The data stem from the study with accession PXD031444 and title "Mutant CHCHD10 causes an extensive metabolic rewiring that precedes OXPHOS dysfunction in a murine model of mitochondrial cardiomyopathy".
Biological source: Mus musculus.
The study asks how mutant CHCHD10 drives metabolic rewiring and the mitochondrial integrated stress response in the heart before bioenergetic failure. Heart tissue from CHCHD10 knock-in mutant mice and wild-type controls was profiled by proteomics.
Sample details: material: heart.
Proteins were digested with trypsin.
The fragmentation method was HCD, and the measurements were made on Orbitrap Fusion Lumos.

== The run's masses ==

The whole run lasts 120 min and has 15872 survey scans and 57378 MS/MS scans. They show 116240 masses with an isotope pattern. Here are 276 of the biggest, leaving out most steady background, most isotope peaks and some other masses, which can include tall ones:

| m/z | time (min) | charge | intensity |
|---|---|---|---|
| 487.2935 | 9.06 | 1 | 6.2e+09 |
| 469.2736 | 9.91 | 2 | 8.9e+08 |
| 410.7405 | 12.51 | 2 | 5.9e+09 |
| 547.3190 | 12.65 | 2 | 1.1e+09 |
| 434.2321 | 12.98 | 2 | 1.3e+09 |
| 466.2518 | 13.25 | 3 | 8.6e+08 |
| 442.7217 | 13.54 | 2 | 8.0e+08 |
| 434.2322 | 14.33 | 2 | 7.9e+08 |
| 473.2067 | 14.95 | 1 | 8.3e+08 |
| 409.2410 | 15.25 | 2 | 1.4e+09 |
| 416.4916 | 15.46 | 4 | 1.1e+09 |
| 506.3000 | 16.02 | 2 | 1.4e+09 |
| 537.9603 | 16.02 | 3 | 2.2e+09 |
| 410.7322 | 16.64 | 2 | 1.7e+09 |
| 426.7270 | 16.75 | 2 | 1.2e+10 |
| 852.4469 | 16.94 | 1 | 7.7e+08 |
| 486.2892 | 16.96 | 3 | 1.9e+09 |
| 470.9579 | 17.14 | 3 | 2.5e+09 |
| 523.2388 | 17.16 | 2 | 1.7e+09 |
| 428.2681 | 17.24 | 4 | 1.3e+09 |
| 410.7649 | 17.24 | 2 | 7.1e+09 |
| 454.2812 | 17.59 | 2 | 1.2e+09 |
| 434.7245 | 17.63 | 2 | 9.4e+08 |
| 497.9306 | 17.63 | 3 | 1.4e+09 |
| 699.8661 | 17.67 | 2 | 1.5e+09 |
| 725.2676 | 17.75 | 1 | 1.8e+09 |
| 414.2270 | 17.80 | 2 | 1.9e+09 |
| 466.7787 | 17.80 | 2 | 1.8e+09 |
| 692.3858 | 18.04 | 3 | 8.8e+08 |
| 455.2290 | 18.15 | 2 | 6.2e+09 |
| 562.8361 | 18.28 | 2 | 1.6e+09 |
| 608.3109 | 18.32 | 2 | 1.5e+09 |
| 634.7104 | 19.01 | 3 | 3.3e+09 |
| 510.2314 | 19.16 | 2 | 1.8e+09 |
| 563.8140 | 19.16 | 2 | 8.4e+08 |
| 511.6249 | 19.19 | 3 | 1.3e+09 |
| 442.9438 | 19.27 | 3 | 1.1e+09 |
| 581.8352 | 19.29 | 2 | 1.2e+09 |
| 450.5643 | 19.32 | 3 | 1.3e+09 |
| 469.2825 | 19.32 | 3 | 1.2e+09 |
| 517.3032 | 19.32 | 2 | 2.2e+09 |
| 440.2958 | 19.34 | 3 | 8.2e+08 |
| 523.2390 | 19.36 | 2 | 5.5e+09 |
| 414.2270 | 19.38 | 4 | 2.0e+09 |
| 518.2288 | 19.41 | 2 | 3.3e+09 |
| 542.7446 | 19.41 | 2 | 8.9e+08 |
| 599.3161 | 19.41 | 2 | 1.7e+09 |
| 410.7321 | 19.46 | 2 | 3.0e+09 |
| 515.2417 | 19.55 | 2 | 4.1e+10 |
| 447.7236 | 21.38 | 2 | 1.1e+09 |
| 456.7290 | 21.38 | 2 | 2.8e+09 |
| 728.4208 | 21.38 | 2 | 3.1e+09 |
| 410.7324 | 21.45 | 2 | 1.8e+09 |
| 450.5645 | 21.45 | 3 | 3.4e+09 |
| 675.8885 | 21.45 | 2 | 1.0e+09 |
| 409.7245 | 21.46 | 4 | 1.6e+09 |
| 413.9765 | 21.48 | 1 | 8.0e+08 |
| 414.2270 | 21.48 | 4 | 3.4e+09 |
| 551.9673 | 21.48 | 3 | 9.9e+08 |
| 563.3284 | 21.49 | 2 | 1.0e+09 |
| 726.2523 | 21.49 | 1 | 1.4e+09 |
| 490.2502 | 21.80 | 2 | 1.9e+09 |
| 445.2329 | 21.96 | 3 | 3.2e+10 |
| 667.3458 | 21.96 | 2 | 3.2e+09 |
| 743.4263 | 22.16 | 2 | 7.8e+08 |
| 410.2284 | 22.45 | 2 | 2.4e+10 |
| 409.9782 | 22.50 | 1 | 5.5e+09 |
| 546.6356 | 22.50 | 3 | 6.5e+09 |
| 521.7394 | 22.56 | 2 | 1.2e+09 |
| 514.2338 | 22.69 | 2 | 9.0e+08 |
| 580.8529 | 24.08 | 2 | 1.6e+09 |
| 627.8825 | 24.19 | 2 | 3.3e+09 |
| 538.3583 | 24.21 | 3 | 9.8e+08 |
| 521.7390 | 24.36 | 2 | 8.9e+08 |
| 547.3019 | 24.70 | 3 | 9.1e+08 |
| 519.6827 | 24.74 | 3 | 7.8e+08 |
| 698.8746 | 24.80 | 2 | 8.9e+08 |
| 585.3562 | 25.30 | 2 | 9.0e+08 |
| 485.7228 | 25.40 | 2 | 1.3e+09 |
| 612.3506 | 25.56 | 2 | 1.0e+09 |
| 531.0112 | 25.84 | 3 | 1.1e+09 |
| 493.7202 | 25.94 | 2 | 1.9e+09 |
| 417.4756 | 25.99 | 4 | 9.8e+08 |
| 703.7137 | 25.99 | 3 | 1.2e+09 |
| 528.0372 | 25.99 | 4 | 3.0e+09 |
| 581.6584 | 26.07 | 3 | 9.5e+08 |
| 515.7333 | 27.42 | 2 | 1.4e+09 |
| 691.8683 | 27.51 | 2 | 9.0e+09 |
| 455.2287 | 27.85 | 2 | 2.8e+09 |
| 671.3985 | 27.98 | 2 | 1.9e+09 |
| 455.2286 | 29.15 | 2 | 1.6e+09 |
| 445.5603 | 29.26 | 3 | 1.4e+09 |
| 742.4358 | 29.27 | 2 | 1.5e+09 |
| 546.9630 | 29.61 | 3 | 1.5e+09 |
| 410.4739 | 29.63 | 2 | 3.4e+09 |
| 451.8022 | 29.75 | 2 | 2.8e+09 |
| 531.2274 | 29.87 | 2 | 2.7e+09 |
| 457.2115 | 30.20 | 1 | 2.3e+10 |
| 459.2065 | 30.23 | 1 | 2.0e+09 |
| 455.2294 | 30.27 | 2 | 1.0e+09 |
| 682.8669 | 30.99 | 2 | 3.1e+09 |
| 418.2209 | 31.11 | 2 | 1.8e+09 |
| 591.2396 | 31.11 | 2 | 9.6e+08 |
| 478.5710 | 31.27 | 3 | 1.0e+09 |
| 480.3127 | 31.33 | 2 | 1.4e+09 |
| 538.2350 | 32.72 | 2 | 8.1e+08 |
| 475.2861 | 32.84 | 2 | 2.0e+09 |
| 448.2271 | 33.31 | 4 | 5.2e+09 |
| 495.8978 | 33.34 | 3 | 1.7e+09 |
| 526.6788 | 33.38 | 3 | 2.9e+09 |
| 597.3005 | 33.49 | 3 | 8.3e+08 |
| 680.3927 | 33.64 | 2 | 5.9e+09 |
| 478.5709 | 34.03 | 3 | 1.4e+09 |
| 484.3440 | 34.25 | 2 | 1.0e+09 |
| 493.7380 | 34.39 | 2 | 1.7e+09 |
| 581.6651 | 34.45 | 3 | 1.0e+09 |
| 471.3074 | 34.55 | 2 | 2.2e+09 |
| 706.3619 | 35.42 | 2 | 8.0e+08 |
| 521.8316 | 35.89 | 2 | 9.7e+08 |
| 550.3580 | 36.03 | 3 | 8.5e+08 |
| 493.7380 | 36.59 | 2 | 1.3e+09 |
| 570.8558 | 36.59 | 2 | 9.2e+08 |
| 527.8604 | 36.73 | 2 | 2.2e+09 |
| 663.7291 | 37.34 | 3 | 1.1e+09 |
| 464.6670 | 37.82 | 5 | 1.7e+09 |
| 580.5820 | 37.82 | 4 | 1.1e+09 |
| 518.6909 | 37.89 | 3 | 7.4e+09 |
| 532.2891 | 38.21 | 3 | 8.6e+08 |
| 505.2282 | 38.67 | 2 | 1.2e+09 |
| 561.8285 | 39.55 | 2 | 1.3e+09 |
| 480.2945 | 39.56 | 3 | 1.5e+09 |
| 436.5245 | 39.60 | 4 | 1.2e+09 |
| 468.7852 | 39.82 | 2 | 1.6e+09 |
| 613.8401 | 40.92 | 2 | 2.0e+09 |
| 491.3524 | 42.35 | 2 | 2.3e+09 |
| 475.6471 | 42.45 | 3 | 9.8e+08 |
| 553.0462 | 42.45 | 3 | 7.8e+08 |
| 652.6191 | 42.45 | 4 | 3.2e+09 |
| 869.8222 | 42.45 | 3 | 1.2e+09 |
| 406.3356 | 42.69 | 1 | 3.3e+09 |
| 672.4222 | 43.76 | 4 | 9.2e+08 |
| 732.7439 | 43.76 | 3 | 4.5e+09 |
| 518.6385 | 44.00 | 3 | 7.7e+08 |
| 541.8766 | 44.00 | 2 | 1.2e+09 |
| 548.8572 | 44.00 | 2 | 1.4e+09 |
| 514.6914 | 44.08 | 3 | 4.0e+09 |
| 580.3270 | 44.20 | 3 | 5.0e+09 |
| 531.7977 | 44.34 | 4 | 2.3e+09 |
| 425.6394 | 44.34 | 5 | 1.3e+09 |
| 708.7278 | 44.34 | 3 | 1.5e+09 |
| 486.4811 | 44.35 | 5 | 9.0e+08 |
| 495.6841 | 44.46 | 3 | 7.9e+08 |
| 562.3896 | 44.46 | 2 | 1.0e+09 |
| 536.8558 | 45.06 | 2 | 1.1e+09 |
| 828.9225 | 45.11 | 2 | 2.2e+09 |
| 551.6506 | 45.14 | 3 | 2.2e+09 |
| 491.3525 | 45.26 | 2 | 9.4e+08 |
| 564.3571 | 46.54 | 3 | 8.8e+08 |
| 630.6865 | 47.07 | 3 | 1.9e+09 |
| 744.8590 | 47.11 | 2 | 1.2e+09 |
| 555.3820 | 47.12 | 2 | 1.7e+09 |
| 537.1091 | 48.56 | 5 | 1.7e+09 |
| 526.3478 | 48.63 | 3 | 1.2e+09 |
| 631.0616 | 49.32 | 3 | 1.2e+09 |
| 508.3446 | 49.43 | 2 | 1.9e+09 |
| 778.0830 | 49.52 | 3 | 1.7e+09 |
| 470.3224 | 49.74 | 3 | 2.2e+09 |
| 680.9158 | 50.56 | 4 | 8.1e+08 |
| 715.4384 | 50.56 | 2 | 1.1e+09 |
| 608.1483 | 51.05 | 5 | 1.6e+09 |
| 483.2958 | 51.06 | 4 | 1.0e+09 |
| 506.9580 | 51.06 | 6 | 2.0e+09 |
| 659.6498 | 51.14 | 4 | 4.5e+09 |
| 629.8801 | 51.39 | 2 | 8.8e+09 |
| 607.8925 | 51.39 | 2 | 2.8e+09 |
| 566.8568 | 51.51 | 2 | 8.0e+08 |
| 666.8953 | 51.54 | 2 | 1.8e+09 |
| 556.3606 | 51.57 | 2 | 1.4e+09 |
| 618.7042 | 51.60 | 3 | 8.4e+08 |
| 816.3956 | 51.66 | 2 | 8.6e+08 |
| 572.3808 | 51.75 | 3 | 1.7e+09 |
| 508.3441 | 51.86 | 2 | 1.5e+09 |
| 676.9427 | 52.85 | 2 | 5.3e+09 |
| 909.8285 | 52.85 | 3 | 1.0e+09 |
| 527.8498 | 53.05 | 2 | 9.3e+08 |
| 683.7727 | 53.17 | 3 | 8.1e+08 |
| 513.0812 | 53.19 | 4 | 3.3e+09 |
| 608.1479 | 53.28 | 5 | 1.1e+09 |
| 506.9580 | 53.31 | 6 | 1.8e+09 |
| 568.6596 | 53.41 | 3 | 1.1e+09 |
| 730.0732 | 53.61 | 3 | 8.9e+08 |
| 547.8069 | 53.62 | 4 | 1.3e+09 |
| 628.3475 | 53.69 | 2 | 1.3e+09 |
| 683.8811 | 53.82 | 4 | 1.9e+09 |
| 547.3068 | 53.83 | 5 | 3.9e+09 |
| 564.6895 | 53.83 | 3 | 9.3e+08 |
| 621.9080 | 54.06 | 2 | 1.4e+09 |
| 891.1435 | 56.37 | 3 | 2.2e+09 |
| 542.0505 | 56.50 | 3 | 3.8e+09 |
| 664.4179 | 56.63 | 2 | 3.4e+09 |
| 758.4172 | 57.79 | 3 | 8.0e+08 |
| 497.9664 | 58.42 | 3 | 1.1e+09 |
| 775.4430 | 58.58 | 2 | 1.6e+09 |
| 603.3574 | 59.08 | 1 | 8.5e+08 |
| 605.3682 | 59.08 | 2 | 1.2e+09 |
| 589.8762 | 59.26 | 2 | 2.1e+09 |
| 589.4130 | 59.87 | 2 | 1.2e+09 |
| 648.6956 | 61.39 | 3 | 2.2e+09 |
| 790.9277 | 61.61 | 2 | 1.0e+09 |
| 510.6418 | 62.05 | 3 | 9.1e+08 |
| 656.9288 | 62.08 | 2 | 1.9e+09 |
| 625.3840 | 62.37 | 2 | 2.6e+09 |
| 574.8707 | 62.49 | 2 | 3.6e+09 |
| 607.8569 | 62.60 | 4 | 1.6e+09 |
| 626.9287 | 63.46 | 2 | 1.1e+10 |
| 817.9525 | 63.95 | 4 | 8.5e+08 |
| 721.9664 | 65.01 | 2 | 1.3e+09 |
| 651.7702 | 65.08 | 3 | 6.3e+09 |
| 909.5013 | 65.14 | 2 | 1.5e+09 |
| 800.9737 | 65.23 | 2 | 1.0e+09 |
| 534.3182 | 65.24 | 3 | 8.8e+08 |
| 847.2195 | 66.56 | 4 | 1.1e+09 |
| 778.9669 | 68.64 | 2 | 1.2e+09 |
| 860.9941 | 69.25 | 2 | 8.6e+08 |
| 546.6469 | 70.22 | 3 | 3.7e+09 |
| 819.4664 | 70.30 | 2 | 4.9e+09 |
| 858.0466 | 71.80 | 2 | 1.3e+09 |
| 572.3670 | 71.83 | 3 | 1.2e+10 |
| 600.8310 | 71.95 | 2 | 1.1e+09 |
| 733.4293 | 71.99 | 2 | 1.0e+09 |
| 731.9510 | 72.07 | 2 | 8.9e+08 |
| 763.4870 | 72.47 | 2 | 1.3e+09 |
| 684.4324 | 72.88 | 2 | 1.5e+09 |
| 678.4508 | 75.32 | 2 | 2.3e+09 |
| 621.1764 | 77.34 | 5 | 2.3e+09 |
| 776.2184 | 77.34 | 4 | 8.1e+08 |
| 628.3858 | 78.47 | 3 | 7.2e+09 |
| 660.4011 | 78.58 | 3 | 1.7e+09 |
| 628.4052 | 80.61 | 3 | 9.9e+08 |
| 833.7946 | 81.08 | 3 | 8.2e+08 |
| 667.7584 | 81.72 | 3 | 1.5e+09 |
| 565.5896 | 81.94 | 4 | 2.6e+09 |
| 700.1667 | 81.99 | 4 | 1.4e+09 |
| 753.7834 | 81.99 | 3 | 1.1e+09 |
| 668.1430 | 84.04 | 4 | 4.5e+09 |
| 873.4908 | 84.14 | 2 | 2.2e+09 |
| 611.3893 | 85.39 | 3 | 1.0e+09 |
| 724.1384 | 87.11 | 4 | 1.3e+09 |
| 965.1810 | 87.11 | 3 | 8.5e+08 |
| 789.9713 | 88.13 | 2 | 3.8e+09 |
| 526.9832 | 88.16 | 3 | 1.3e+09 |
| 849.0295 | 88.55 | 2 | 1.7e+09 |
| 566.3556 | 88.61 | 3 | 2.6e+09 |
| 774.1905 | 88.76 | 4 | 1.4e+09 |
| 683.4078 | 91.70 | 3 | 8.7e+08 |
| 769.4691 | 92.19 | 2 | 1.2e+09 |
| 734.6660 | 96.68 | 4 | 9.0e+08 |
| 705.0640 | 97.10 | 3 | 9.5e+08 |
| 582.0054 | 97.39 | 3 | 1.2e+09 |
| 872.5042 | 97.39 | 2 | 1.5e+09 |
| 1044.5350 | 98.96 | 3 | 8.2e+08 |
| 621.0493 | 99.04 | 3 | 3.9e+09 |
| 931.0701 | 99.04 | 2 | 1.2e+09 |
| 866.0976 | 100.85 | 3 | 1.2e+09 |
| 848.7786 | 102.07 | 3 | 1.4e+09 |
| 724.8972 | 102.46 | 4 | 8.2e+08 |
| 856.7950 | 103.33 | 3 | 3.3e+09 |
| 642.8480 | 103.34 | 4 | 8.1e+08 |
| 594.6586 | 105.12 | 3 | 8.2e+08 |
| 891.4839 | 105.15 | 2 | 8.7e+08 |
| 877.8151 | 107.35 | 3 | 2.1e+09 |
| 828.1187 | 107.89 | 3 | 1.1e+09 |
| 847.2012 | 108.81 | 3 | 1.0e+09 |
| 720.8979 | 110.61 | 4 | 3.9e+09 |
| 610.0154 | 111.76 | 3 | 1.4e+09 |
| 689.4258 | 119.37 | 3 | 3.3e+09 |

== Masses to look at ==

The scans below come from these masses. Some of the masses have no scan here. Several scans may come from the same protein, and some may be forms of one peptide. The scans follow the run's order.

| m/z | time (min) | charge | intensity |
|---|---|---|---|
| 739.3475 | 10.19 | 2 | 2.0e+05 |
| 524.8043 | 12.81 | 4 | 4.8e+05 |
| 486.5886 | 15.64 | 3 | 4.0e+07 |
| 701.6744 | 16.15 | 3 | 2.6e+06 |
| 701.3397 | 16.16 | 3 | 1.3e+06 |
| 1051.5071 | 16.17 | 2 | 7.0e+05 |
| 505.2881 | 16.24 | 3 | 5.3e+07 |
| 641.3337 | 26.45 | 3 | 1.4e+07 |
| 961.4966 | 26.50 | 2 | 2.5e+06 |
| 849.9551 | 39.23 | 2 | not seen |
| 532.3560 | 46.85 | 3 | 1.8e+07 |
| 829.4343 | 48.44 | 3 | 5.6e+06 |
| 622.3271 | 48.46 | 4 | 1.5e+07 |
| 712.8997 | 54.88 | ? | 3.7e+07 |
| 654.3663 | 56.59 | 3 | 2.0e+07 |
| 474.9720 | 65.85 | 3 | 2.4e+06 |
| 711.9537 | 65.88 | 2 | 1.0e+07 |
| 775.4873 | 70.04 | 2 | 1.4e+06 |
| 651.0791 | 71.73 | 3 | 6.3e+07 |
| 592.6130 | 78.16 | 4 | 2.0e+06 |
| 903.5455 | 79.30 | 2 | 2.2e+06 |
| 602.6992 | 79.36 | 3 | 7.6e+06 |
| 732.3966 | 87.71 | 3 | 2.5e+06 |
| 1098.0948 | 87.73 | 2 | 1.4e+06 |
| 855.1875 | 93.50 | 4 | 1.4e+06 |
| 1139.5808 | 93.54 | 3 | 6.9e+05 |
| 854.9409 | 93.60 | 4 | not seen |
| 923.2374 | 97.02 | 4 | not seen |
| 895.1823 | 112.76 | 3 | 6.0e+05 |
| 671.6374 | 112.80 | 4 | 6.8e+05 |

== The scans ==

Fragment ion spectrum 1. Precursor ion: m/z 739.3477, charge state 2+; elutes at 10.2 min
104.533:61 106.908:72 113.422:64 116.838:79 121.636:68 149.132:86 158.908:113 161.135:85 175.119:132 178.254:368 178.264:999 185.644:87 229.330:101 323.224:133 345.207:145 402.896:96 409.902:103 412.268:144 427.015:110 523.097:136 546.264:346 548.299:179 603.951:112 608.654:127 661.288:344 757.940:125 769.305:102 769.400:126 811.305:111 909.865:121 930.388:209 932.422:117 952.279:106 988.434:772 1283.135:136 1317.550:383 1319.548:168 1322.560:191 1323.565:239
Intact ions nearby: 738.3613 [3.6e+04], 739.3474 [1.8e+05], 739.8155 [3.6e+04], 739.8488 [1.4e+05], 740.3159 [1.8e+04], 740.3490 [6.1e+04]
Identified fragments:
  175.119 y1 +R
  546.264 y4 +EQN
  661.288 y5 +D
  930.388 y8 +GPD
  548.299 b2 +[TMTpro]-NE
  932.422 b6
Matches:
- [TMTpro]-NEGPDDEQNR (0.90)

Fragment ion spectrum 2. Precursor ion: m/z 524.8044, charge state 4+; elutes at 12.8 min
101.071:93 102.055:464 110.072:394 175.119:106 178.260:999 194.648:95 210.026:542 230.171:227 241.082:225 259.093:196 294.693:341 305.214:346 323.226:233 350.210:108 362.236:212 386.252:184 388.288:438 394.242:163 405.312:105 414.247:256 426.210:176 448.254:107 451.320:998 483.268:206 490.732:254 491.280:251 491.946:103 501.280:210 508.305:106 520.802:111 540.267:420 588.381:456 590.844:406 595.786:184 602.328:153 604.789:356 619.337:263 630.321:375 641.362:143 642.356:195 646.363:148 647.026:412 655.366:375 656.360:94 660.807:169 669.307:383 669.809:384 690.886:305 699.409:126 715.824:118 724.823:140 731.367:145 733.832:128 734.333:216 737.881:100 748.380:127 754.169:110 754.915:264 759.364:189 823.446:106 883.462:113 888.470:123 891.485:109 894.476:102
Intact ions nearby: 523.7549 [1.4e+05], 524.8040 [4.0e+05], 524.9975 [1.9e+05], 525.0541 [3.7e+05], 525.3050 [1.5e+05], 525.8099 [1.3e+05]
Identified fragments:
  451.320 y1 +K[TMTpro]
  588.381 y2 +H
  294.693 y2++
  394.242 y4++ +AQ
  362.236 b1 +[TMTpro]-G
  491.280 b2 +E
  619.337 b3 +Q
  748.380 b4 +E
  590.844 b5++ +K[TMTpro]
  655.366 b6++ +E
  690.886 b7++ +A
  754.915 b8++ +Q
  823.446 b9++ +H
  699.409 y3-NH3
  350.210 y3-NH3++
  646.363 b6-H2O++
  101.071 Imm-Q
  102.055 Imm-E
  110.072 Imm-H
  305.214 intact tag
Matches:
- [TMTpro]-GEQEK[TMTpro]EAQHK[TMTpro] (0.99)

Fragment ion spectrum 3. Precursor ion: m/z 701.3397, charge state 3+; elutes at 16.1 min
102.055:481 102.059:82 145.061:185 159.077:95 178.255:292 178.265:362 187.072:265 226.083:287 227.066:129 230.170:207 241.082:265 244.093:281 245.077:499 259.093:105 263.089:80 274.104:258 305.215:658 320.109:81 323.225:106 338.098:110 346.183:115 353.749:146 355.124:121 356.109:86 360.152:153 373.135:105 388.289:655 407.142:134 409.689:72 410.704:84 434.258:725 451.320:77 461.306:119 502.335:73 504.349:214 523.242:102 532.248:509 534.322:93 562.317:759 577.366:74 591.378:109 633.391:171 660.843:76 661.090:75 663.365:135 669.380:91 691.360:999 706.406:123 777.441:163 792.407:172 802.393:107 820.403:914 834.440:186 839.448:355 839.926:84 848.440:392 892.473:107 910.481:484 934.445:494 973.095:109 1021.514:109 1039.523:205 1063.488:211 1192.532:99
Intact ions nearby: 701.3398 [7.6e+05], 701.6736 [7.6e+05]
Identified fragments:
  263.089 y2 +ED
  320.109 y3 +G
  407.142 y4 +S
  839.448 y5 +K[TMTpro]
  910.481 y6 +A
  1039.523 y7 +E
  434.258 b1 +[TMTpro]-E
  562.317 b2 +Q
  691.360 b3 +E
  820.403 b4 +E
  934.445 b5 +N
  1063.488 b6 +E
  1192.532 b7 +E
  848.440 b9++ +AK[TMTpro]
  245.077 y2-H2O
  892.473 y6-H2O
  1021.514 y7-H2O
  802.393 b4-H2O
  839.926 b9-NH3++
  534.322 a2
  663.365 a3
  792.407 a4
  145.061 internal SG
  159.077 internal GE-CO
  187.072 internal GE
  226.083 internal EN-H2O
  241.082 internal EE-H2O
  244.093 internal EN
  259.093 internal EE
  274.104 internal SGE
  355.124 internal EEN-H2O
  373.135 internal EEN
  504.349 internal AK[TMTpro]
  577.366 internal K[TMTpro]SG
  591.378 internal AK[TMTpro]S
  633.391 internal EAK[TMTpro]
  706.406 internal K[TMTpro]SGE
  102.055 Imm-E
  305.215 intact tag
Matches:
- [TMTpro]-EQEENEEAK[TMTpro]SGED (0.99)

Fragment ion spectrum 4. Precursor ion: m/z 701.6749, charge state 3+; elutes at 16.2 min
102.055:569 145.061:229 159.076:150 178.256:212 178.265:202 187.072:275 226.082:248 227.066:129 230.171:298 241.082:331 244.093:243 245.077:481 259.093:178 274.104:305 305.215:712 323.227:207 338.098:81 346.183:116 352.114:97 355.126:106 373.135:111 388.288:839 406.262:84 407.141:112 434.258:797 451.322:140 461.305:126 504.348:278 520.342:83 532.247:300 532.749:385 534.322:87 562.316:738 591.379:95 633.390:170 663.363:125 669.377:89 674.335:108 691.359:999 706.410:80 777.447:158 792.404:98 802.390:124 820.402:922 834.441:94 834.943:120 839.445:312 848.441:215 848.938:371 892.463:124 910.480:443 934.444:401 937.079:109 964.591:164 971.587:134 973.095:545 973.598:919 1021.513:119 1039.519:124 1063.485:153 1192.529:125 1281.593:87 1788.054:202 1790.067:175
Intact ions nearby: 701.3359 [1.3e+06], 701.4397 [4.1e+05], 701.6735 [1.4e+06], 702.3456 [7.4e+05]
Identified fragments:
  407.141 y4
  839.445 y5 +K[TMTpro]
  910.480 y6 +A
  1039.519 y7 +E
  434.258 b1 +[TMTpro]-E
  562.316 b2 +Q
  691.359 b3 +E
  820.402 b4 +E
  934.444 b5 +N
  1063.485 b6 +E
  1192.529 b7 +E
  848.441 b9++ +AK[TMTpro]
  245.077 y2-H2O
  892.463 y6-H2O
  1021.513 y7-H2O
  674.335 b3-NH3
  802.390 b4-H2O
  406.262 a1
  534.322 a2
  663.363 a3
  792.404 a4
  274.104 internal SGE
  355.126 internal EEN-H2O
  373.135 internal EEN
  591.379 internal AK[TMTpro]S
  633.390 internal EAK[TMTpro]
  706.410 internal K[TMTpro]SGE
  102.055 Imm-E
  305.215 intact tag
  848.938 b9++ 13C
Matches:
- [TMTpro]-EQEENEEAK[TMTpro]SGED picked at isotope +1 (0.99)

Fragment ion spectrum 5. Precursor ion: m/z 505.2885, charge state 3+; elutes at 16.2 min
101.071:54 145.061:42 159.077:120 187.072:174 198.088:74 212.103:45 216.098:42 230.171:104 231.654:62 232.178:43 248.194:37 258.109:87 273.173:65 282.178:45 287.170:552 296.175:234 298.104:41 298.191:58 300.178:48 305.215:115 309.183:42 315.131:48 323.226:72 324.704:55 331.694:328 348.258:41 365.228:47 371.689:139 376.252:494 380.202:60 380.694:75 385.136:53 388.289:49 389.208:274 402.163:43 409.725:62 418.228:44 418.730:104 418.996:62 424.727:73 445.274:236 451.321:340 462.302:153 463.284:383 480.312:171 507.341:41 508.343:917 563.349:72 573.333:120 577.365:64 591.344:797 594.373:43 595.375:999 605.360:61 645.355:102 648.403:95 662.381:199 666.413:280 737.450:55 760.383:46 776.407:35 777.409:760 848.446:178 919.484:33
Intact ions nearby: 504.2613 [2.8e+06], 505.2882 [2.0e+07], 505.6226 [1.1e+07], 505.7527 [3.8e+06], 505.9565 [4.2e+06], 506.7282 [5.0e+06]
Identified fragments:
  451.321 y1 +K[TMTpro]
  595.375 y3 +GS
  298.191 y3++
  666.413 y4 +A
  848.446 b4
  919.484 b5 +A
  577.365 y3-H2O
  648.403 y4-H2O
  324.704 y4-H2O++
  198.088 internal AGS-H2O
  216.098 internal AGS
  305.215 intact tag
Matches:
- [TMTpro]-EDLWAGSK[TMTpro] (0.90)

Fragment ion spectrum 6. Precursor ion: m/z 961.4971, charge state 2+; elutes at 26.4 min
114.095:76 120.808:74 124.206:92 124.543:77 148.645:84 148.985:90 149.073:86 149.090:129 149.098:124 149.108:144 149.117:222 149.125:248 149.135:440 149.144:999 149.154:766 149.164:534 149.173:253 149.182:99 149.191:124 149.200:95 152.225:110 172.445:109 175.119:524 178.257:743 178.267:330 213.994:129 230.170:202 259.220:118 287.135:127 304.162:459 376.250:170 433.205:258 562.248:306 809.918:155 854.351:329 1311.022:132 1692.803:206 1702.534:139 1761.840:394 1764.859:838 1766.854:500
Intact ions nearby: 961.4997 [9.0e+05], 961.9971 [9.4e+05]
Identified fragments:
  175.119 y1 +R
  304.162 y2 +E
  433.205 y3 +E
  562.248 y4 +E
  854.351 y6 +YE
  376.250 b1 +[TMTpro]-A
  809.918 b8++
  287.135 y2-NH3
Matches:
- [TMTpro]-AMK[TMTpro]EYEEEER (0.99)

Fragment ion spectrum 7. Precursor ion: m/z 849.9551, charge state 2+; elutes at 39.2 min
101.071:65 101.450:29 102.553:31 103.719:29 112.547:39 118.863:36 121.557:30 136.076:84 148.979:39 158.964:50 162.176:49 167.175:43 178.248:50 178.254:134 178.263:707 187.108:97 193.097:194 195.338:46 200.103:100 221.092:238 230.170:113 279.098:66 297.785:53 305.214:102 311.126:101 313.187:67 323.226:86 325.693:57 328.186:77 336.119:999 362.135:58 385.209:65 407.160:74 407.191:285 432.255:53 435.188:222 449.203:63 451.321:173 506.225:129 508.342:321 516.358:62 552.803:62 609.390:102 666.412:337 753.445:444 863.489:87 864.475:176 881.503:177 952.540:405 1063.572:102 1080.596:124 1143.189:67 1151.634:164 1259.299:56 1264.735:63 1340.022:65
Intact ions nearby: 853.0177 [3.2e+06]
Identified fragments:
  451.321 y1 +K[TMTpro]
  508.342 y2 +G
  609.390 y3 +T
  666.412 y4 +G
  753.445 y5 +S
  881.503 y6 +Q
  952.540 y7 +A
  1080.596 y8 +Q
  1151.634 y9 +A
  221.092 b2 +GY
  336.119 b3 +D
  435.188 b4 +V
  863.489 y6-H2O
  864.475 y6-NH3
  1063.572 y8-NH3
  193.097 a2
  407.191 a4
  200.103 internal AQ
  279.098 internal YD
  313.187 internal IAQ
  328.186 internal DVI
  101.071 Imm-Q
  136.076 Imm-Y
  305.214 intact tag
Matches:
- GYDVIAQAQSGTGK[TMTpro] (0.99)

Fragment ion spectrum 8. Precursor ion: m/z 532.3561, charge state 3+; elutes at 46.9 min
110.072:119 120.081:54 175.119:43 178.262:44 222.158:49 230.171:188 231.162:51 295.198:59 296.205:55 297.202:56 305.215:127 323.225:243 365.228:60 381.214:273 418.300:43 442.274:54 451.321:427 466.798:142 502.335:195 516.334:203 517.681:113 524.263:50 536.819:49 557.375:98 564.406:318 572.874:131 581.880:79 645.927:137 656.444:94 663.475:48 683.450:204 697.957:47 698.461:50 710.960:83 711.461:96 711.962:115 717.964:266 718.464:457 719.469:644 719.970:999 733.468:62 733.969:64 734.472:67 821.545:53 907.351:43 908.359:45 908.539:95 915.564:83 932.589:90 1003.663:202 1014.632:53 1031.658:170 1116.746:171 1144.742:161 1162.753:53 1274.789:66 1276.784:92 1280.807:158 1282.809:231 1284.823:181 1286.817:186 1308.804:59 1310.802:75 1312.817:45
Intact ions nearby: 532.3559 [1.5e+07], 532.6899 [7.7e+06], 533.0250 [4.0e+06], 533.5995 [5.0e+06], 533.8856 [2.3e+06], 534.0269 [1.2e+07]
Identified fragments:
  451.321 y1 +K[TMTpro]
  564.406 y2 +L
  663.475 y3 +V
  821.545 y5 +TG
  231.162 b1++ +[TMTpro]-R
  932.589 b6
  466.798 b6++
  1031.658 b7 +V
  516.334 b7++
  1144.742 b8 +L
  572.874 b8++
  502.335 y7-H2O++
  1116.746 y8-H2O
  557.375 b2-NH3
  656.444 b3-NH3
  915.564 b6-NH3
  1014.632 b7-NH3
  1003.663 a7
  305.215 intact tag
Matches:
- [TMTpro]-RLVTTGVLK[TMTpro] (0.99)

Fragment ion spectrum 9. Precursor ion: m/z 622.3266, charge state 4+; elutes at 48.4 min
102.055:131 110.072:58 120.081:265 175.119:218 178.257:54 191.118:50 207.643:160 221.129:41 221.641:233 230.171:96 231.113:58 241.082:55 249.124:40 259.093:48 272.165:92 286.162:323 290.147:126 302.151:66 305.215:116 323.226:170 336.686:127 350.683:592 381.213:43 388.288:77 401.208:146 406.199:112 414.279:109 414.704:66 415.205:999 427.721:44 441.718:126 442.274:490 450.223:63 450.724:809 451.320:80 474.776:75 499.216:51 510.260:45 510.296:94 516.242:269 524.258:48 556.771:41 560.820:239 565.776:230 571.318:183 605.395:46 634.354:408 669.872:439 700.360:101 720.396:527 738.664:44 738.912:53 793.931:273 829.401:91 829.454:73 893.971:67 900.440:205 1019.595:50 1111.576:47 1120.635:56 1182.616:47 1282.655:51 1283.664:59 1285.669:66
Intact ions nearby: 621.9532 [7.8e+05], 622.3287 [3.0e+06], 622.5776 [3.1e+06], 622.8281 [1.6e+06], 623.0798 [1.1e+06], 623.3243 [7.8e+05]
Identified fragments:
  175.119 y1 +R
  290.147 y2 +D
  516.242 y4 +PE
  474.776 y5++ +K[TMTpro]
  510.296 y6++ +A
  1120.635 y7 +T
  560.820 y7++
  634.354 y8++ +F
  669.872 y9++ +A
  720.396 y10++ +T
  793.931 y11++ +F
  829.454 y12++ +A
  893.971 y13++ +E
  442.274 b1 +[TMTpro]-H
  221.641 b1++
  571.318 b2 +E
  286.162 b2++
  700.360 b3 +E
  350.683 b3++
  829.401 b4 +E
  415.205 b4++
  900.440 b5 +A
  450.724 b5++
  524.258 b6++ +F
  499.216 y4-NH3
  406.199 b4-H2O++
  441.718 b5-H2O++
  565.776 b7-H2O++
  414.279 a1
  221.129 internal FT-CO
  231.113 internal FT-H2O
  241.082 internal EE-H2O
  249.124 internal FT
  259.093 internal EE
  605.395 internal TAK[TMTpro]
  102.055 Imm-E
  110.072 Imm-H
  120.081 Imm-F
  305.215 intact tag
Matches:
- [TMTpro]-HEEEAFTAFTAK[TMTpro]PEDR (0.99)

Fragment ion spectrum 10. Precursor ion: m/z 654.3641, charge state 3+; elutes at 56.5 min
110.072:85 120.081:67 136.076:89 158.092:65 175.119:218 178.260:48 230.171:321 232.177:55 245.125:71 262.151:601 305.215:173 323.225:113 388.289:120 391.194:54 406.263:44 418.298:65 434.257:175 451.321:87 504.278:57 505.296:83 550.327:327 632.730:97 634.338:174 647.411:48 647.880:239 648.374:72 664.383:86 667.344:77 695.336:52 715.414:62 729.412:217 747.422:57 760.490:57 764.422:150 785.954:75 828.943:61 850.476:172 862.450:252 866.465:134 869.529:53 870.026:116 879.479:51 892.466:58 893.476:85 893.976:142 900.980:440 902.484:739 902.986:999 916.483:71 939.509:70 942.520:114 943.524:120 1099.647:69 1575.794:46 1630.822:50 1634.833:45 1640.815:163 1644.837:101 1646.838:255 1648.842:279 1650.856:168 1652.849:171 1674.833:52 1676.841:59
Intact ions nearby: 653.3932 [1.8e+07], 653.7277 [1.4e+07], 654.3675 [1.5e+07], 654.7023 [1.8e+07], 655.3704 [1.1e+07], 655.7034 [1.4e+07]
Identified fragments:
  175.119 y1 +R
  262.151 y2 +S
  391.194 y3 +E
  504.278 y4 +L
  667.344 y5 +Y
  1099.647 y6 +K[TMTpro]
  550.327 y6++
  664.383 y8++ +LD
  764.422 y10++ +AE
  434.257 b1 +[TMTpro]-E
  505.296 b2 +A
  634.338 b3 +E
  747.422 b4 +L
  862.450 b5 +D
  647.880 b6++ +K[TMTpro]
  729.412 b7++ +Y
  785.954 b8++ +L
  850.476 b9++ +E
  158.092 y1-NH3
  245.125 y2-NH3
  406.263 a1
  136.076 Imm-Y
  305.215 intact tag
Matches:
- [TMTpro]-EAELDK[TMTpro]YLESR (0.90)

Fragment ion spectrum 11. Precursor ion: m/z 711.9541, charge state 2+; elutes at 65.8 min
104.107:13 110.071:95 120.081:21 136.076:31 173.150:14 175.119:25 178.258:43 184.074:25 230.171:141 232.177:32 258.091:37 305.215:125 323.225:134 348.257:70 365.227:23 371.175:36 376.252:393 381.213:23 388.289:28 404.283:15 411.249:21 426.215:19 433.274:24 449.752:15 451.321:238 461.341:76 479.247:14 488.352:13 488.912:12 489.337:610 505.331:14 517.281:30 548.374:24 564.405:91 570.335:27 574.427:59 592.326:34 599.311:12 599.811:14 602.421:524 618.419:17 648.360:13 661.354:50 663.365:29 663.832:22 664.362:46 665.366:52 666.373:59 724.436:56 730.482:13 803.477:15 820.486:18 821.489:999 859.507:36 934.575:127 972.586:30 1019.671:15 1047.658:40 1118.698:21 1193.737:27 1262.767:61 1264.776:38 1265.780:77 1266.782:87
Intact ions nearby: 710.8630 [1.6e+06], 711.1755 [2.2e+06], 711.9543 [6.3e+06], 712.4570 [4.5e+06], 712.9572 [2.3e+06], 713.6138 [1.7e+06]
Identified fragments:
  451.321 y1 +K[TMTpro]
  564.405 y2 +I
  724.436 y3 +C[Carbamidomethyl]
  821.489 y4 +P
  411.249 y4++
  934.575 y5 +I
  1047.658 y6 +I
  376.252 b1 +[TMTpro]-A
  489.337 b2 +I
  602.421 b3 +I
  859.507 b5 +PC[Carbamidomethyl]
  972.586 b6 +I
  803.477 y4-H2O
  348.257 a1
  461.341 a2
  574.427 a3
  258.091 internal PC[Carbamidomethyl]
  371.175 internal IPC[Carbamidomethyl]
  305.215 intact tag
Matches:
- [TMTpro]-AIIPC[Carbamidomethyl]IK[TMTpro] (0.90)

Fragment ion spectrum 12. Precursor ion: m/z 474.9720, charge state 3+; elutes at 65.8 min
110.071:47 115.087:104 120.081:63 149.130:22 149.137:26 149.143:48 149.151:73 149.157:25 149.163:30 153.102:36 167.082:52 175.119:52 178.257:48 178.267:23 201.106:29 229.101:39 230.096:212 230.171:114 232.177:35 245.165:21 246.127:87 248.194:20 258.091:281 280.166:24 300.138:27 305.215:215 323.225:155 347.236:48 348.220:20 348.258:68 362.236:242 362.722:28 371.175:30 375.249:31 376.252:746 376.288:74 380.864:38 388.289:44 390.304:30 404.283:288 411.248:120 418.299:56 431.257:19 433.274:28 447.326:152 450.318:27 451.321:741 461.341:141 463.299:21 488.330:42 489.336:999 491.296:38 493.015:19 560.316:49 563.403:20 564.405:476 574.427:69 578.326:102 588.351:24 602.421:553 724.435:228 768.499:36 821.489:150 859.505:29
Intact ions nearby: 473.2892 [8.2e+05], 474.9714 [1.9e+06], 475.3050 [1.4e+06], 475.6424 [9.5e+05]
Same neutral mass as scan 11, at another charge and at about the same time. Recurring here: scan 11's b2, b3, b5, y1, y2, y3, y4 and y4++.
Identified fragments:
  451.321 y1 +K[TMTpro]
  564.405 y2 +I
  724.435 y3 +C[Carbamidomethyl]
  362.722 y3++
  821.489 y4 +P
  411.248 y4++
  376.252 b1 +[TMTpro]-A
  489.336 b2 +I
  602.421 b3 +I
  859.505 b5 +PC[Carbamidomethyl]
  348.258 a1
  461.341 a2
  574.427 a3
  230.096 internal PC[Carbamidomethyl]-CO
  258.091 internal PC[Carbamidomethyl]
  371.175 internal IPC[Carbamidomethyl]
  305.215 intact tag
Matches:
- [TMTpro]-AIIPC[Carbamidomethyl]IK[TMTpro] (0.90)

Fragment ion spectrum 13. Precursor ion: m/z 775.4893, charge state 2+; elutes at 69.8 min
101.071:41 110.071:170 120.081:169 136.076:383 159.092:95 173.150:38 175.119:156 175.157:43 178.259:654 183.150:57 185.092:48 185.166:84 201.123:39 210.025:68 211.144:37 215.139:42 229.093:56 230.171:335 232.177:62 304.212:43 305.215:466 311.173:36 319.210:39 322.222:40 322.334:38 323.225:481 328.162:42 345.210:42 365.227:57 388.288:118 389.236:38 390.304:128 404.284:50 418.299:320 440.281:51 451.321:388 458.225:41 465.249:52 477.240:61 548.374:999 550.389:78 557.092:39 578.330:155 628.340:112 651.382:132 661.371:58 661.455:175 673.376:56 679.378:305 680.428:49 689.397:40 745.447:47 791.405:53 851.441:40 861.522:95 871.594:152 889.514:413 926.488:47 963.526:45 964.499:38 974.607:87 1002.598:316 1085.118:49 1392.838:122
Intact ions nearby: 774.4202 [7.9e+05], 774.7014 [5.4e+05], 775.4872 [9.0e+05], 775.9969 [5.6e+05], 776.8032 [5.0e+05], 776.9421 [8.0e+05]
Identified fragments:
  451.321 y1 +K[TMTpro]
  548.374 y2 +P
  661.455 y3 +L
  871.594 y5 +PL
  418.299 b1 +[TMTpro]-L
  578.330 b2 +C[Carbamidomethyl]
  679.378 b3 +T
  889.514 b5 +PL
  1002.598 b6 +L
  661.371 b3-H2O
  390.304 a1
  651.382 a3
  861.522 a5
  974.607 a6
  183.150 internal PL-CO
  211.144 internal PL
  305.215 intact tag
Matches:
- [TMTpro]-LC[Carbamidomethyl]TPLLPK[TMTpro] (0.99)

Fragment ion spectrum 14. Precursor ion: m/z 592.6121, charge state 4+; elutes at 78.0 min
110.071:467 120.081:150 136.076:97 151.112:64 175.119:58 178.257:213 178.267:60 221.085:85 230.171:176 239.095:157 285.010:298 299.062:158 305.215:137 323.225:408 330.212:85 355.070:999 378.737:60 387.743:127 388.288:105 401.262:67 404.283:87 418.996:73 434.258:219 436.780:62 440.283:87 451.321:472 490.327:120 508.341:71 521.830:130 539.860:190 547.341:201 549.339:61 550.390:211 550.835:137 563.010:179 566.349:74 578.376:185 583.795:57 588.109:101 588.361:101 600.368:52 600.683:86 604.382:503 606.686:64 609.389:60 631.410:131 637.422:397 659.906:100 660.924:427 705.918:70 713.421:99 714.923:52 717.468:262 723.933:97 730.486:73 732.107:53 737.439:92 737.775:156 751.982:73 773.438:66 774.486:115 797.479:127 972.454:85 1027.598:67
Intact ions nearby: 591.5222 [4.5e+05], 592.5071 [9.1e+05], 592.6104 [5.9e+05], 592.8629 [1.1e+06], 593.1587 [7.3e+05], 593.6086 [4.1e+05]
Identified fragments:
  451.321 y1 +K[TMTpro]
  550.390 y2 +V
  637.422 y3 +S
  774.486 y4 +H
  387.743 y4++
  434.258 b1 +[TMTpro]-E
  490.327 b3++ +K[TMTpro]L
  539.860 b4++ +V
  604.382 b5++ +E
  660.924 b6++ +L
  717.468 b7++ +L
  797.479 b8++ +C[Carbamidomethyl]
  606.686 b10+++ +HS
  378.737 y4-H2O++
  588.109 prec-H2O++++
  588.361 prec-NH3++++
  110.071 Imm-H
  305.215 intact tag
Matches:
- [TMTpro]-EK[TMTpro]LVELLC[Carbamidomethyl]HSVK[TMTpro] (0.98)

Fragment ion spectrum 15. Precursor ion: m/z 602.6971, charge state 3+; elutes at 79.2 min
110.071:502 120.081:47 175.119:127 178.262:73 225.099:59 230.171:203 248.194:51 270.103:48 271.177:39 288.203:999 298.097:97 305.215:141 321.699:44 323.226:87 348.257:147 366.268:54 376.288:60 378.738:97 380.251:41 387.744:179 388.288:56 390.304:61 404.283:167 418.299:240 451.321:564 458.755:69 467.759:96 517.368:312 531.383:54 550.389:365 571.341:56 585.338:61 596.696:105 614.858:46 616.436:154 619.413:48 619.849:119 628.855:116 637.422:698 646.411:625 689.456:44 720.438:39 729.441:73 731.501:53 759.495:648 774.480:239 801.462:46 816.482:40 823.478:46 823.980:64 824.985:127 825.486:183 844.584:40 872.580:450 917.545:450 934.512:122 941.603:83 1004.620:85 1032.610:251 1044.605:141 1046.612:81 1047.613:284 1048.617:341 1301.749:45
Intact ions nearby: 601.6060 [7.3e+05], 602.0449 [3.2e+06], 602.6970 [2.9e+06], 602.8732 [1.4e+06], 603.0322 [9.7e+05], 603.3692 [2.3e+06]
Relative to scan 14, this peptide measures about 561.35 Da lighter. The peaks in common include that scan's y1, y2, y3, y4 and y4++.
Identified fragments:
  451.321 y1 +K[TMTpro]
  550.389 y2 +V
  637.422 y3 +S
  774.480 y4 +H
  387.744 y4++
  934.512 y5 +C[Carbamidomethyl]
  467.759 y5++
  418.299 b1 +[TMTpro]-L
  517.368 b2 +V
  646.411 b3 +E
  759.495 b4 +L
  872.580 b5 +L
  1032.610 b6 +C[Carbamidomethyl]
  585.338 b7++ +H
  628.855 b8++ +S
  619.413 y3-H2O
  378.738 y4-H2O++
  458.755 y5-H2O++
  619.849 b8-H2O++
  390.304 a1
  731.501 a4
  844.584 a5
  1004.620 a6
  596.696 prec-H2O+++
  225.099 internal HS
  270.103 internal C[Carbamidomethyl]H-CO
  298.097 internal C[Carbamidomethyl]H
  110.071 Imm-H
  305.215 intact tag
Matches:
- [TMTpro]-LVELLC[Carbamidomethyl]HSVK[TMTpro] (0.99)

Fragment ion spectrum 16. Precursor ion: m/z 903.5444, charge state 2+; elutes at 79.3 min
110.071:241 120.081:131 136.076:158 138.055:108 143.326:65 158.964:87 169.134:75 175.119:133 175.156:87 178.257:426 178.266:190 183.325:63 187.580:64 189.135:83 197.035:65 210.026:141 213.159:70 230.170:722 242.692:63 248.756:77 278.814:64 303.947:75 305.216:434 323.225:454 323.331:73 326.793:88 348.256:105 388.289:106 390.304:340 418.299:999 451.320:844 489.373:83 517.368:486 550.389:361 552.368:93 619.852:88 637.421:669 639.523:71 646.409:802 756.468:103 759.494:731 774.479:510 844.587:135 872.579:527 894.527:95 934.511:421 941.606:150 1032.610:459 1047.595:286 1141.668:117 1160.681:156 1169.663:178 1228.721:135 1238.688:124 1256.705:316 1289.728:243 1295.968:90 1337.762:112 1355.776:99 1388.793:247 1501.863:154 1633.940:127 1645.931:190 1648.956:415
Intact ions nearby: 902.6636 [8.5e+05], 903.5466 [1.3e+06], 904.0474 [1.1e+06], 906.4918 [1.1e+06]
The same neutral mass as scan 15, in a different charge state and at about the same time. The peaks in common include scan 15's b4, b5, b6, y1, y2, y3, y4 and y5.
Identified fragments:
  451.320 y1 +K[TMTpro]
  550.389 y2 +V
  637.421 y3 +S
  774.479 y4 +H
  934.511 y5 +C[Carbamidomethyl]
  1047.595 y6 +L
  1160.681 y7 +L
  1289.728 y8 +E
  1388.793 y9 +V
  418.299 b1 +[TMTpro]-L
  517.368 b2 +V
  646.409 b3 +E
  759.494 b4 +L
  872.579 b5 +L
  1032.610 b6 +C[Carbamidomethyl]
  1169.663 b7 +H
  1256.705 b8 +S
  1355.776 b9 +V
  756.468 y4-H2O
  1238.688 b8-H2O
  619.852 b8-H2O++
  1337.762 b9-H2O
  390.304 a1
  489.373 a2
  844.587 a5
  1141.668 a7
  110.071 Imm-H
  305.216 intact tag
Matches:
- [TMTpro]-LVELLC[Carbamidomethyl]HSVK[TMTpro] (0.99)

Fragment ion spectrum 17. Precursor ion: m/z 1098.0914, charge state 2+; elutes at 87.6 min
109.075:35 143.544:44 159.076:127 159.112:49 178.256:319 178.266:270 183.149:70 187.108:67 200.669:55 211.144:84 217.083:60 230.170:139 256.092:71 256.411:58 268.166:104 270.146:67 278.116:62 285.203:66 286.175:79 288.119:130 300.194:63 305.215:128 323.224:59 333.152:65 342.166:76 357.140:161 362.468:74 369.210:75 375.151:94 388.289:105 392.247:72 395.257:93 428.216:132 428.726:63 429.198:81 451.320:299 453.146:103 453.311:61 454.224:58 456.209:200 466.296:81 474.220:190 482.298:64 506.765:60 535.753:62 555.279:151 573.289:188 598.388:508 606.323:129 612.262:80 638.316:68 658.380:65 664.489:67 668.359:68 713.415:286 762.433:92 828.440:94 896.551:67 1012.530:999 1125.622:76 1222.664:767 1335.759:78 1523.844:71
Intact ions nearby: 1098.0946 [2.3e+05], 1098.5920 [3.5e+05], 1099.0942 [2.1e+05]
Identified fragments:
  451.320 y1 +K[TMTpro]
  598.388 y2 +F
  713.415 y3 +D
  828.440 y4 +D
  1012.530 y6 +PS
  1125.622 y7 +L
  1222.664 y8 +P
  1335.759 y9 +I
  159.076 b2 +TG
  288.119 b3 +E
  375.151 b4 +S
  474.220 b5 +V
  573.289 b6 +V
  357.140 b4-H2O
  456.209 b5-H2O
  555.279 b6-H2O
  668.359 b7-H2O
  159.112 internal SV-CO
  183.149 internal IP-CO
  187.108 internal SV
  211.144 internal IP
  217.083 internal ES
  268.166 internal SVV-H2O
  286.175 internal SVV
  300.194 internal VLS
  305.215 intact tag
Matches:
- TGESVVLSSIPLPSDDFK[TMTpro] (0.99)

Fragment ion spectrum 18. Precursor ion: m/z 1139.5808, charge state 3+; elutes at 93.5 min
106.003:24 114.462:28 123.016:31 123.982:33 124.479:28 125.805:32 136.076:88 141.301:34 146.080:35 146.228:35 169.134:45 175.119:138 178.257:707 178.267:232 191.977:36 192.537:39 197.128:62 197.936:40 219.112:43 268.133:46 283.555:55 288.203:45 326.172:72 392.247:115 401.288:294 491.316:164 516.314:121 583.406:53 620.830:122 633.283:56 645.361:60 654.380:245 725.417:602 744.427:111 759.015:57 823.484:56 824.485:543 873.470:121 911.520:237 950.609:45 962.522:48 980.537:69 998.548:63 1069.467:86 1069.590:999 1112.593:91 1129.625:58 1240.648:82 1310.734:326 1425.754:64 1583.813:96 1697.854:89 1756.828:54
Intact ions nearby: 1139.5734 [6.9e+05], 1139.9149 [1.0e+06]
Identified fragments:
  175.119 y1 +R
  288.203 y2 +L
  401.288 y3 +L
  516.314 y4 +D
  645.361 y5 +E
  744.427 y6 +V
  873.470 y7 +E
  1069.590 y9 +PV
  1310.734 y12 +GLA
  1425.754 y13 +D
  392.247 b1 +[TMTpro]-S
  491.316 b2 +V
  654.380 b3 +Y
  725.417 b4 +A
  824.485 b5 +V
  911.520 b6 +S
  998.548 b7 +S
  1112.593 b8 +N
  1240.648 b9 +Q
  980.537 b7-H2O
  169.134 internal PV-CO
  197.128 internal PV
  326.172 internal PVE
  136.076 Imm-Y
Matches:
- [TMTpro]-SVYAVSSNQNTTYNGTDGLAPVEVEDLLR (0.99)

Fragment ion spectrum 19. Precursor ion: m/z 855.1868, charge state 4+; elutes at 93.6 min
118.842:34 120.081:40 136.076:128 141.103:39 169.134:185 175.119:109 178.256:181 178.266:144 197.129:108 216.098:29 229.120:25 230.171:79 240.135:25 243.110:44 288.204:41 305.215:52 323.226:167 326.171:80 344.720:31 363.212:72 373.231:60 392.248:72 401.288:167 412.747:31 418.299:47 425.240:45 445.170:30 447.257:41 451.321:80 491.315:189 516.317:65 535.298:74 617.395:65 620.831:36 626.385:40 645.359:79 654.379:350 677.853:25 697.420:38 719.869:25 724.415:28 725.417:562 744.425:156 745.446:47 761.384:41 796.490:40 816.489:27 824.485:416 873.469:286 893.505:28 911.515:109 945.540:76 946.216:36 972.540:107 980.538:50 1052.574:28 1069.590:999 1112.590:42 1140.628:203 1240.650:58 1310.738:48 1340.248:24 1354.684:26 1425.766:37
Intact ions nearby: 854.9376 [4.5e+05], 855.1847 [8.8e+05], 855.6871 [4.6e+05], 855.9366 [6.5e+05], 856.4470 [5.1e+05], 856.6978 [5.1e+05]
Identified fragments:
  175.119 y1 +R
  288.204 y2 +L
  401.288 y3 +L
  516.317 y4 +D
  645.359 y5 +E
  744.425 y6 +V
  873.469 y7 +E
  972.540 y8 +V
  1069.590 y9 +P
  535.298 y9++
  1140.628 y10 +A
  1310.738 y12 +GL
  1425.766 y13 +D
  392.248 b1 +[TMTpro]-S
  491.315 b2 +V
  654.379 b3 +Y
  725.417 b4 +A
  824.485 b5 +V
  911.515 b6 +S
  1112.590 b8 +SN
  1240.650 b9 +Q
  1354.684 b10 +N
  1052.574 y9-NH3
  893.505 b6-H2O
  980.538 b7-H2O
  626.385 a3
  697.420 a4
  796.490 a5
  169.134 internal PV-CO
  197.129 internal PV
  216.098 internal NT
  229.120 internal VE
  243.110 internal NQ
  326.171 internal PVE
  425.240 internal PVEV
  136.076 Imm-Y
  305.215 intact tag
Matches:
- [TMTpro]-SVYAVSSNQNTTYNGTDGLAPVEVEDLLR picked at isotope +1 (0.85)
- [TMTpro]-SVYAVSSNQNTTYN[Deamidated]GTDGLAPVEVEDLLR (0.10)
The 1 Da shift has two readings: isotope or deamidation.

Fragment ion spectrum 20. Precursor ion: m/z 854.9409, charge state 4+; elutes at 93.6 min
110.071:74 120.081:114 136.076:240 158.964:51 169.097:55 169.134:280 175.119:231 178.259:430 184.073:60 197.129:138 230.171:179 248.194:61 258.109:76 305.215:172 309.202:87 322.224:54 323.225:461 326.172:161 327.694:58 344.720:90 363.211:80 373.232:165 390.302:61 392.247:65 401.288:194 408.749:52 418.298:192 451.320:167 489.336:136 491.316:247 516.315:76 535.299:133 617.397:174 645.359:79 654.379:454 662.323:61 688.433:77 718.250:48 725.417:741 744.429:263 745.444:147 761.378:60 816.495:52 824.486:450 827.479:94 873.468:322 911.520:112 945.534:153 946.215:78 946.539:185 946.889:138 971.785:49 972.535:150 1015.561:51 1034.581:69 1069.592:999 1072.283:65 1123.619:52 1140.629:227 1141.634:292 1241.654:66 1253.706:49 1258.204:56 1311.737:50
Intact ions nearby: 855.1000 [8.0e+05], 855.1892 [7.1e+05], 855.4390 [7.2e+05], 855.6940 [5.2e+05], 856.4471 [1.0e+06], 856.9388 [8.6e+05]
Same neutral mass as scan 18, in a different charge state and at about the same time. The peaks in common include that scan's b6, y1, y3, y4, y5, y6, y7 and y9.
Identified fragments:
  175.119 y1 +R
  401.288 y3 +LL
  516.315 y4 +D
  645.359 y5 +E
  744.429 y6 +V
  873.468 y7 +E
  972.535 y8 +V
  1069.592 y9 +P
  535.299 y9++
  1140.629 y10 +A
  1253.706 y11 +L
  392.247 b1 +[TMTpro]-S
  491.316 b2 +V
  654.379 b3 +Y
  725.417 b4 +A
  824.486 b5 +V
  911.520 b6 +S
  169.097 internal AP
  169.134 internal PV-CO
  197.129 internal PV
  326.172 internal PVE
  136.076 Imm-Y
  305.215 intact tag
  1141.634 y10 13C
Matches:
- [TMTpro]-SVYAVSSNQNTTYNGTDGLAPVEVEDLLR (0.90)

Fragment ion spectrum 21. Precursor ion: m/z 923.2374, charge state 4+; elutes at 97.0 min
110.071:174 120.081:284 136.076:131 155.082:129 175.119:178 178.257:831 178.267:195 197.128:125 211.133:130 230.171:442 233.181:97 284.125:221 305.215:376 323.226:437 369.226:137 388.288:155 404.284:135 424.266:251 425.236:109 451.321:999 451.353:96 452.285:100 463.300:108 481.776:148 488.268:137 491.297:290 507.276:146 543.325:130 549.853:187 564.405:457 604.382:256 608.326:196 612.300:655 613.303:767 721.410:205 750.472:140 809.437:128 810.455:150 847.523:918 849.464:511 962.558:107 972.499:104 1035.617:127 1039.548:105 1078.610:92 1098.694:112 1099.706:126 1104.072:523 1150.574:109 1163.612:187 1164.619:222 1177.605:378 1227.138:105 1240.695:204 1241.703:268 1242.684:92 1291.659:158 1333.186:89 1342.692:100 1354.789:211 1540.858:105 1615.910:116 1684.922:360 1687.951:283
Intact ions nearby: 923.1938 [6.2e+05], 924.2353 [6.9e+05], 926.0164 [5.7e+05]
Identified fragments:
  451.321 y1 +K[TMTpro]
  564.405 y2 +L
  750.472 y4 +GE
  847.523 y5 +P
  424.266 y5++
  1150.574 y17++
  507.276 b2 +[TMTpro]-SD
  608.326 b3 +T
  721.410 b4 +L
  849.464 b5 +Q
  962.558 b6 +I
  1164.619 b8 +SD
  1039.548 b16++
  1104.072 b17++ +E
  1177.605 b18++ +F
  1227.138 b19++ +V
  1291.659 b20++ +E
  1333.186 b21-H2O++
  284.125 internal PGE
  120.081 Imm-F
  305.215 intact tag
Matches:
- [TMTpro]-SDTLQISDLLVSESREEFVETC[Carbamidomethyl]PGELK[TMTpro] (0.99)

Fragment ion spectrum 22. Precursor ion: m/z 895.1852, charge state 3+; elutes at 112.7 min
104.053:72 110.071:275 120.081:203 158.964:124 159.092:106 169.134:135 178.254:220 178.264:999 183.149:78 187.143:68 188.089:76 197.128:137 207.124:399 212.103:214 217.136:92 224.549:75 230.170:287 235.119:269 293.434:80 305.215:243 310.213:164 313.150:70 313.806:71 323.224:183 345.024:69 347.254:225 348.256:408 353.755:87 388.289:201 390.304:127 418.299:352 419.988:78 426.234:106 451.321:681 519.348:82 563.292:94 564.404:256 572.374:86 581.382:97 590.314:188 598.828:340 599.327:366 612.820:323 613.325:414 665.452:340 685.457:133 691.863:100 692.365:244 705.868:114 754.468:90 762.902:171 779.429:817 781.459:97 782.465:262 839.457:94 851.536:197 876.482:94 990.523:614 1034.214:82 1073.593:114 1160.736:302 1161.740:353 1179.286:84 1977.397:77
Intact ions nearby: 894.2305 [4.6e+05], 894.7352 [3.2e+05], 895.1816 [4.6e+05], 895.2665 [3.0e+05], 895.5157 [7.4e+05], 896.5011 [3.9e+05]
Identified fragments:
  451.321 y1 +K[TMTpro]
  564.404 y2 +L
  665.452 y3 +T
  851.536 y4 +W
  1160.736 y7 +PVL
  418.299 b1 +[TMTpro]-I
  519.348 b2 +T
  779.429 b4 +ME
  876.482 b5 +P
  990.523 b6 +N
  612.820 b8++ +PH
  705.868 b9++ +W
  390.304 a1
  310.213 internal LPV
  104.053 Imm-M
  110.071 Imm-H
  159.092 Imm-W
  305.215 intact tag
  613.325 b8++ 13C
  1161.740 y7 13C
Matches:
- [TMTpro]-ITMEPNPHWLPVLWTLK[TMTpro] (0.99)

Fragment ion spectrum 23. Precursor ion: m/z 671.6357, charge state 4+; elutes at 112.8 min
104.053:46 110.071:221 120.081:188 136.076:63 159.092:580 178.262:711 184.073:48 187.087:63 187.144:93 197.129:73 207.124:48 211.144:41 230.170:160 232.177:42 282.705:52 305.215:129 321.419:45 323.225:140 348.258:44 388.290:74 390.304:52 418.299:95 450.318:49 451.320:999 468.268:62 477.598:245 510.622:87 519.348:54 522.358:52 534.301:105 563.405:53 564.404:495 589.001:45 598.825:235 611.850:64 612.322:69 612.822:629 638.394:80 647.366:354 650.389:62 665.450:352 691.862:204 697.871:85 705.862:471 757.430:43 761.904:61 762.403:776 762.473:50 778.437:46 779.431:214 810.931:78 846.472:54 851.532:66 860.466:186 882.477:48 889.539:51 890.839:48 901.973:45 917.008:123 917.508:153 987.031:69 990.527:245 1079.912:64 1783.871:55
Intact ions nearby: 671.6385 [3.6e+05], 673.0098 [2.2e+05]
The same neutral mass as scan 22, at another charge and at about the same time. Recurring here: that scan's b4, b6, b8++, b9++, y1, y2, y3 and y4.
Identified fragments:
  451.320 y1 +K[TMTpro]
  564.404 y2 +L
  282.705 y2++
  665.450 y3 +T
  851.532 y4 +W
  418.299 b1 +[TMTpro]-I
  519.348 b2 +T
  650.389 b3 +M
  779.431 b4 +E
  990.527 b6 +PN
  612.822 b8++ +PH
  705.862 b9++ +W
  762.403 b10++ +L
  810.931 b11++ +P
  860.466 b12++ +V
  917.008 b13++ +L
  390.304 a1
  197.129 internal PV
  211.144 internal LP
  104.053 Imm-M
  110.071 Imm-H
  159.092 Imm-W
  305.215 intact tag
  917.508 b13++ 13C
Matches:
- [TMTpro]-ITMEPNPHWLPVLWTLK[TMTpro] (0.90)

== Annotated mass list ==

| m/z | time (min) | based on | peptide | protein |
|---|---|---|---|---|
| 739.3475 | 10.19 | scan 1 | [TMTpro]-NEGPDDEQNR | Palmd |
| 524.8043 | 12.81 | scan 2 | [TMTpro]-GEQEK[TMTpro]EAQHK[TMTpro] | Map2 |
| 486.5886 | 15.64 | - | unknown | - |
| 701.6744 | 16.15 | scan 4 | [TMTpro]-EQEENEEAK[TMTpro]SGED picked at isotope +1 | Sncg |
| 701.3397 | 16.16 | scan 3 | [TMTpro]-EQEENEEAK[TMTpro]SGED | Sncg |
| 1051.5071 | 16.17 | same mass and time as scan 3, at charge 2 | [TMTpro]-EQEENEEAK[TMTpro]SGED | Sncg |
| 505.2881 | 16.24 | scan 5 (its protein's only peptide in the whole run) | [TMTpro]-EDLWAGSK[TMTpro] | Mia2 (rests on one peptide) |
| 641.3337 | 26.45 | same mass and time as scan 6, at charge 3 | [TMTpro]-AMK[TMTpro]EYEEEER | Cdc37 |
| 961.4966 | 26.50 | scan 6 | [TMTpro]-AMK[TMTpro]EYEEEER | Cdc37 |
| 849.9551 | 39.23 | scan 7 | GYDVIAQAQSGTGK[TMTpro] | Eif4a2 (or a close relative) |
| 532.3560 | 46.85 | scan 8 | [TMTpro]-RLVTTGVLK[TMTpro] | H1-0 |
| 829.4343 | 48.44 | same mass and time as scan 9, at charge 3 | [TMTpro]-HEEEAFTAFTAK[TMTpro]PEDR | Mrps34 |
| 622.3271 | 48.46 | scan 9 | [TMTpro]-HEEEAFTAFTAK[TMTpro]PEDR | Mrps34 |
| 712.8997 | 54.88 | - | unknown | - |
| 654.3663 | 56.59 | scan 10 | [TMTpro]-EAELDK[TMTpro]YLESR | Ppm1a |
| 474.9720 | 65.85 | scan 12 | [TMTpro]-AIIPC[Carbamidomethyl]IK[TMTpro] | Eif4a2 (or a close relative) |
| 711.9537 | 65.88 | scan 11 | [TMTpro]-AIIPC[Carbamidomethyl]IK[TMTpro] | Eif4a2 (or a close relative) |
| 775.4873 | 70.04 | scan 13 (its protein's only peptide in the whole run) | [TMTpro]-LC[Carbamidomethyl]TPLLPK[TMTpro] | Cfp (rests on one peptide) |
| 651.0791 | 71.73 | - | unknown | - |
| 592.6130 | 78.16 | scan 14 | [TMTpro]-EK[TMTpro]LVELLC[Carbamidomethyl]HSVK[TMTpro] | Podxl |
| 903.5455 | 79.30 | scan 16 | [TMTpro]-LVELLC[Carbamidomethyl]HSVK[TMTpro] | Podxl |
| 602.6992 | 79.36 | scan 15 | [TMTpro]-LVELLC[Carbamidomethyl]HSVK[TMTpro] | Podxl |
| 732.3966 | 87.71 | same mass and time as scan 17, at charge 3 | TGESVVLSSIPLPSDDFK[TMTpro] | Palmd |
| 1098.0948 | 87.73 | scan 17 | TGESVVLSSIPLPSDDFK[TMTpro] | Palmd |
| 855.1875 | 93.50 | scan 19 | [TMTpro]-SVYAVSSNQNTTYNGTDGLAPVEVEDLLR picked at isotope +1 | Palmd |
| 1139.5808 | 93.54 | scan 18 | [TMTpro]-SVYAVSSNQNTTYNGTDGLAPVEVEDLLR | Palmd |
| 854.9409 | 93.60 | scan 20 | [TMTpro]-SVYAVSSNQNTTYNGTDGLAPVEVEDLLR | Palmd |
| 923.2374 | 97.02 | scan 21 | [TMTpro]-SDTLQISDLLVSESREEFVETC[Carbamidomethyl]PGELK[TMTpro] | Map2 |
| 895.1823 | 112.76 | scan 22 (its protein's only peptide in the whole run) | [TMTpro]-ITMEPNPHWLPVLWTLK[TMTpro] | Alkbh3 (rests on one peptide) |
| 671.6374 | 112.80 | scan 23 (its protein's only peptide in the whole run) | [TMTpro]-ITMEPNPHWLPVLWTLK[TMTpro] | Alkbh3 (rests on one peptide) |

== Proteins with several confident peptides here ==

- Scans 1, 17, 18, 19 and 20: 3 peptides of Palmdelphin (Palmd, Q9JHU2). These scans cover residues 160-169, 185-202 and 215-243 of its 551 residues.
- Scans 2 and 21: 2 peptides of Microtubule-associated protein 2 (Map2, P20357). These scans cover residues 108-117 and 1258-1284 of its 1828 residues.
- Scans 7, 11 and 12: 2 peptides of Eukaryotic initiation factor 4A-II (Eif4a2, P10630). These scans cover residues 63-83 of its 407 residues. Each could also come from a close relative.
- Scans 14, 15 and 16: 2 peptides of Podocalyxin (Podxl, Q9R0M4). These scans cover residues 319-330 of its 503 residues.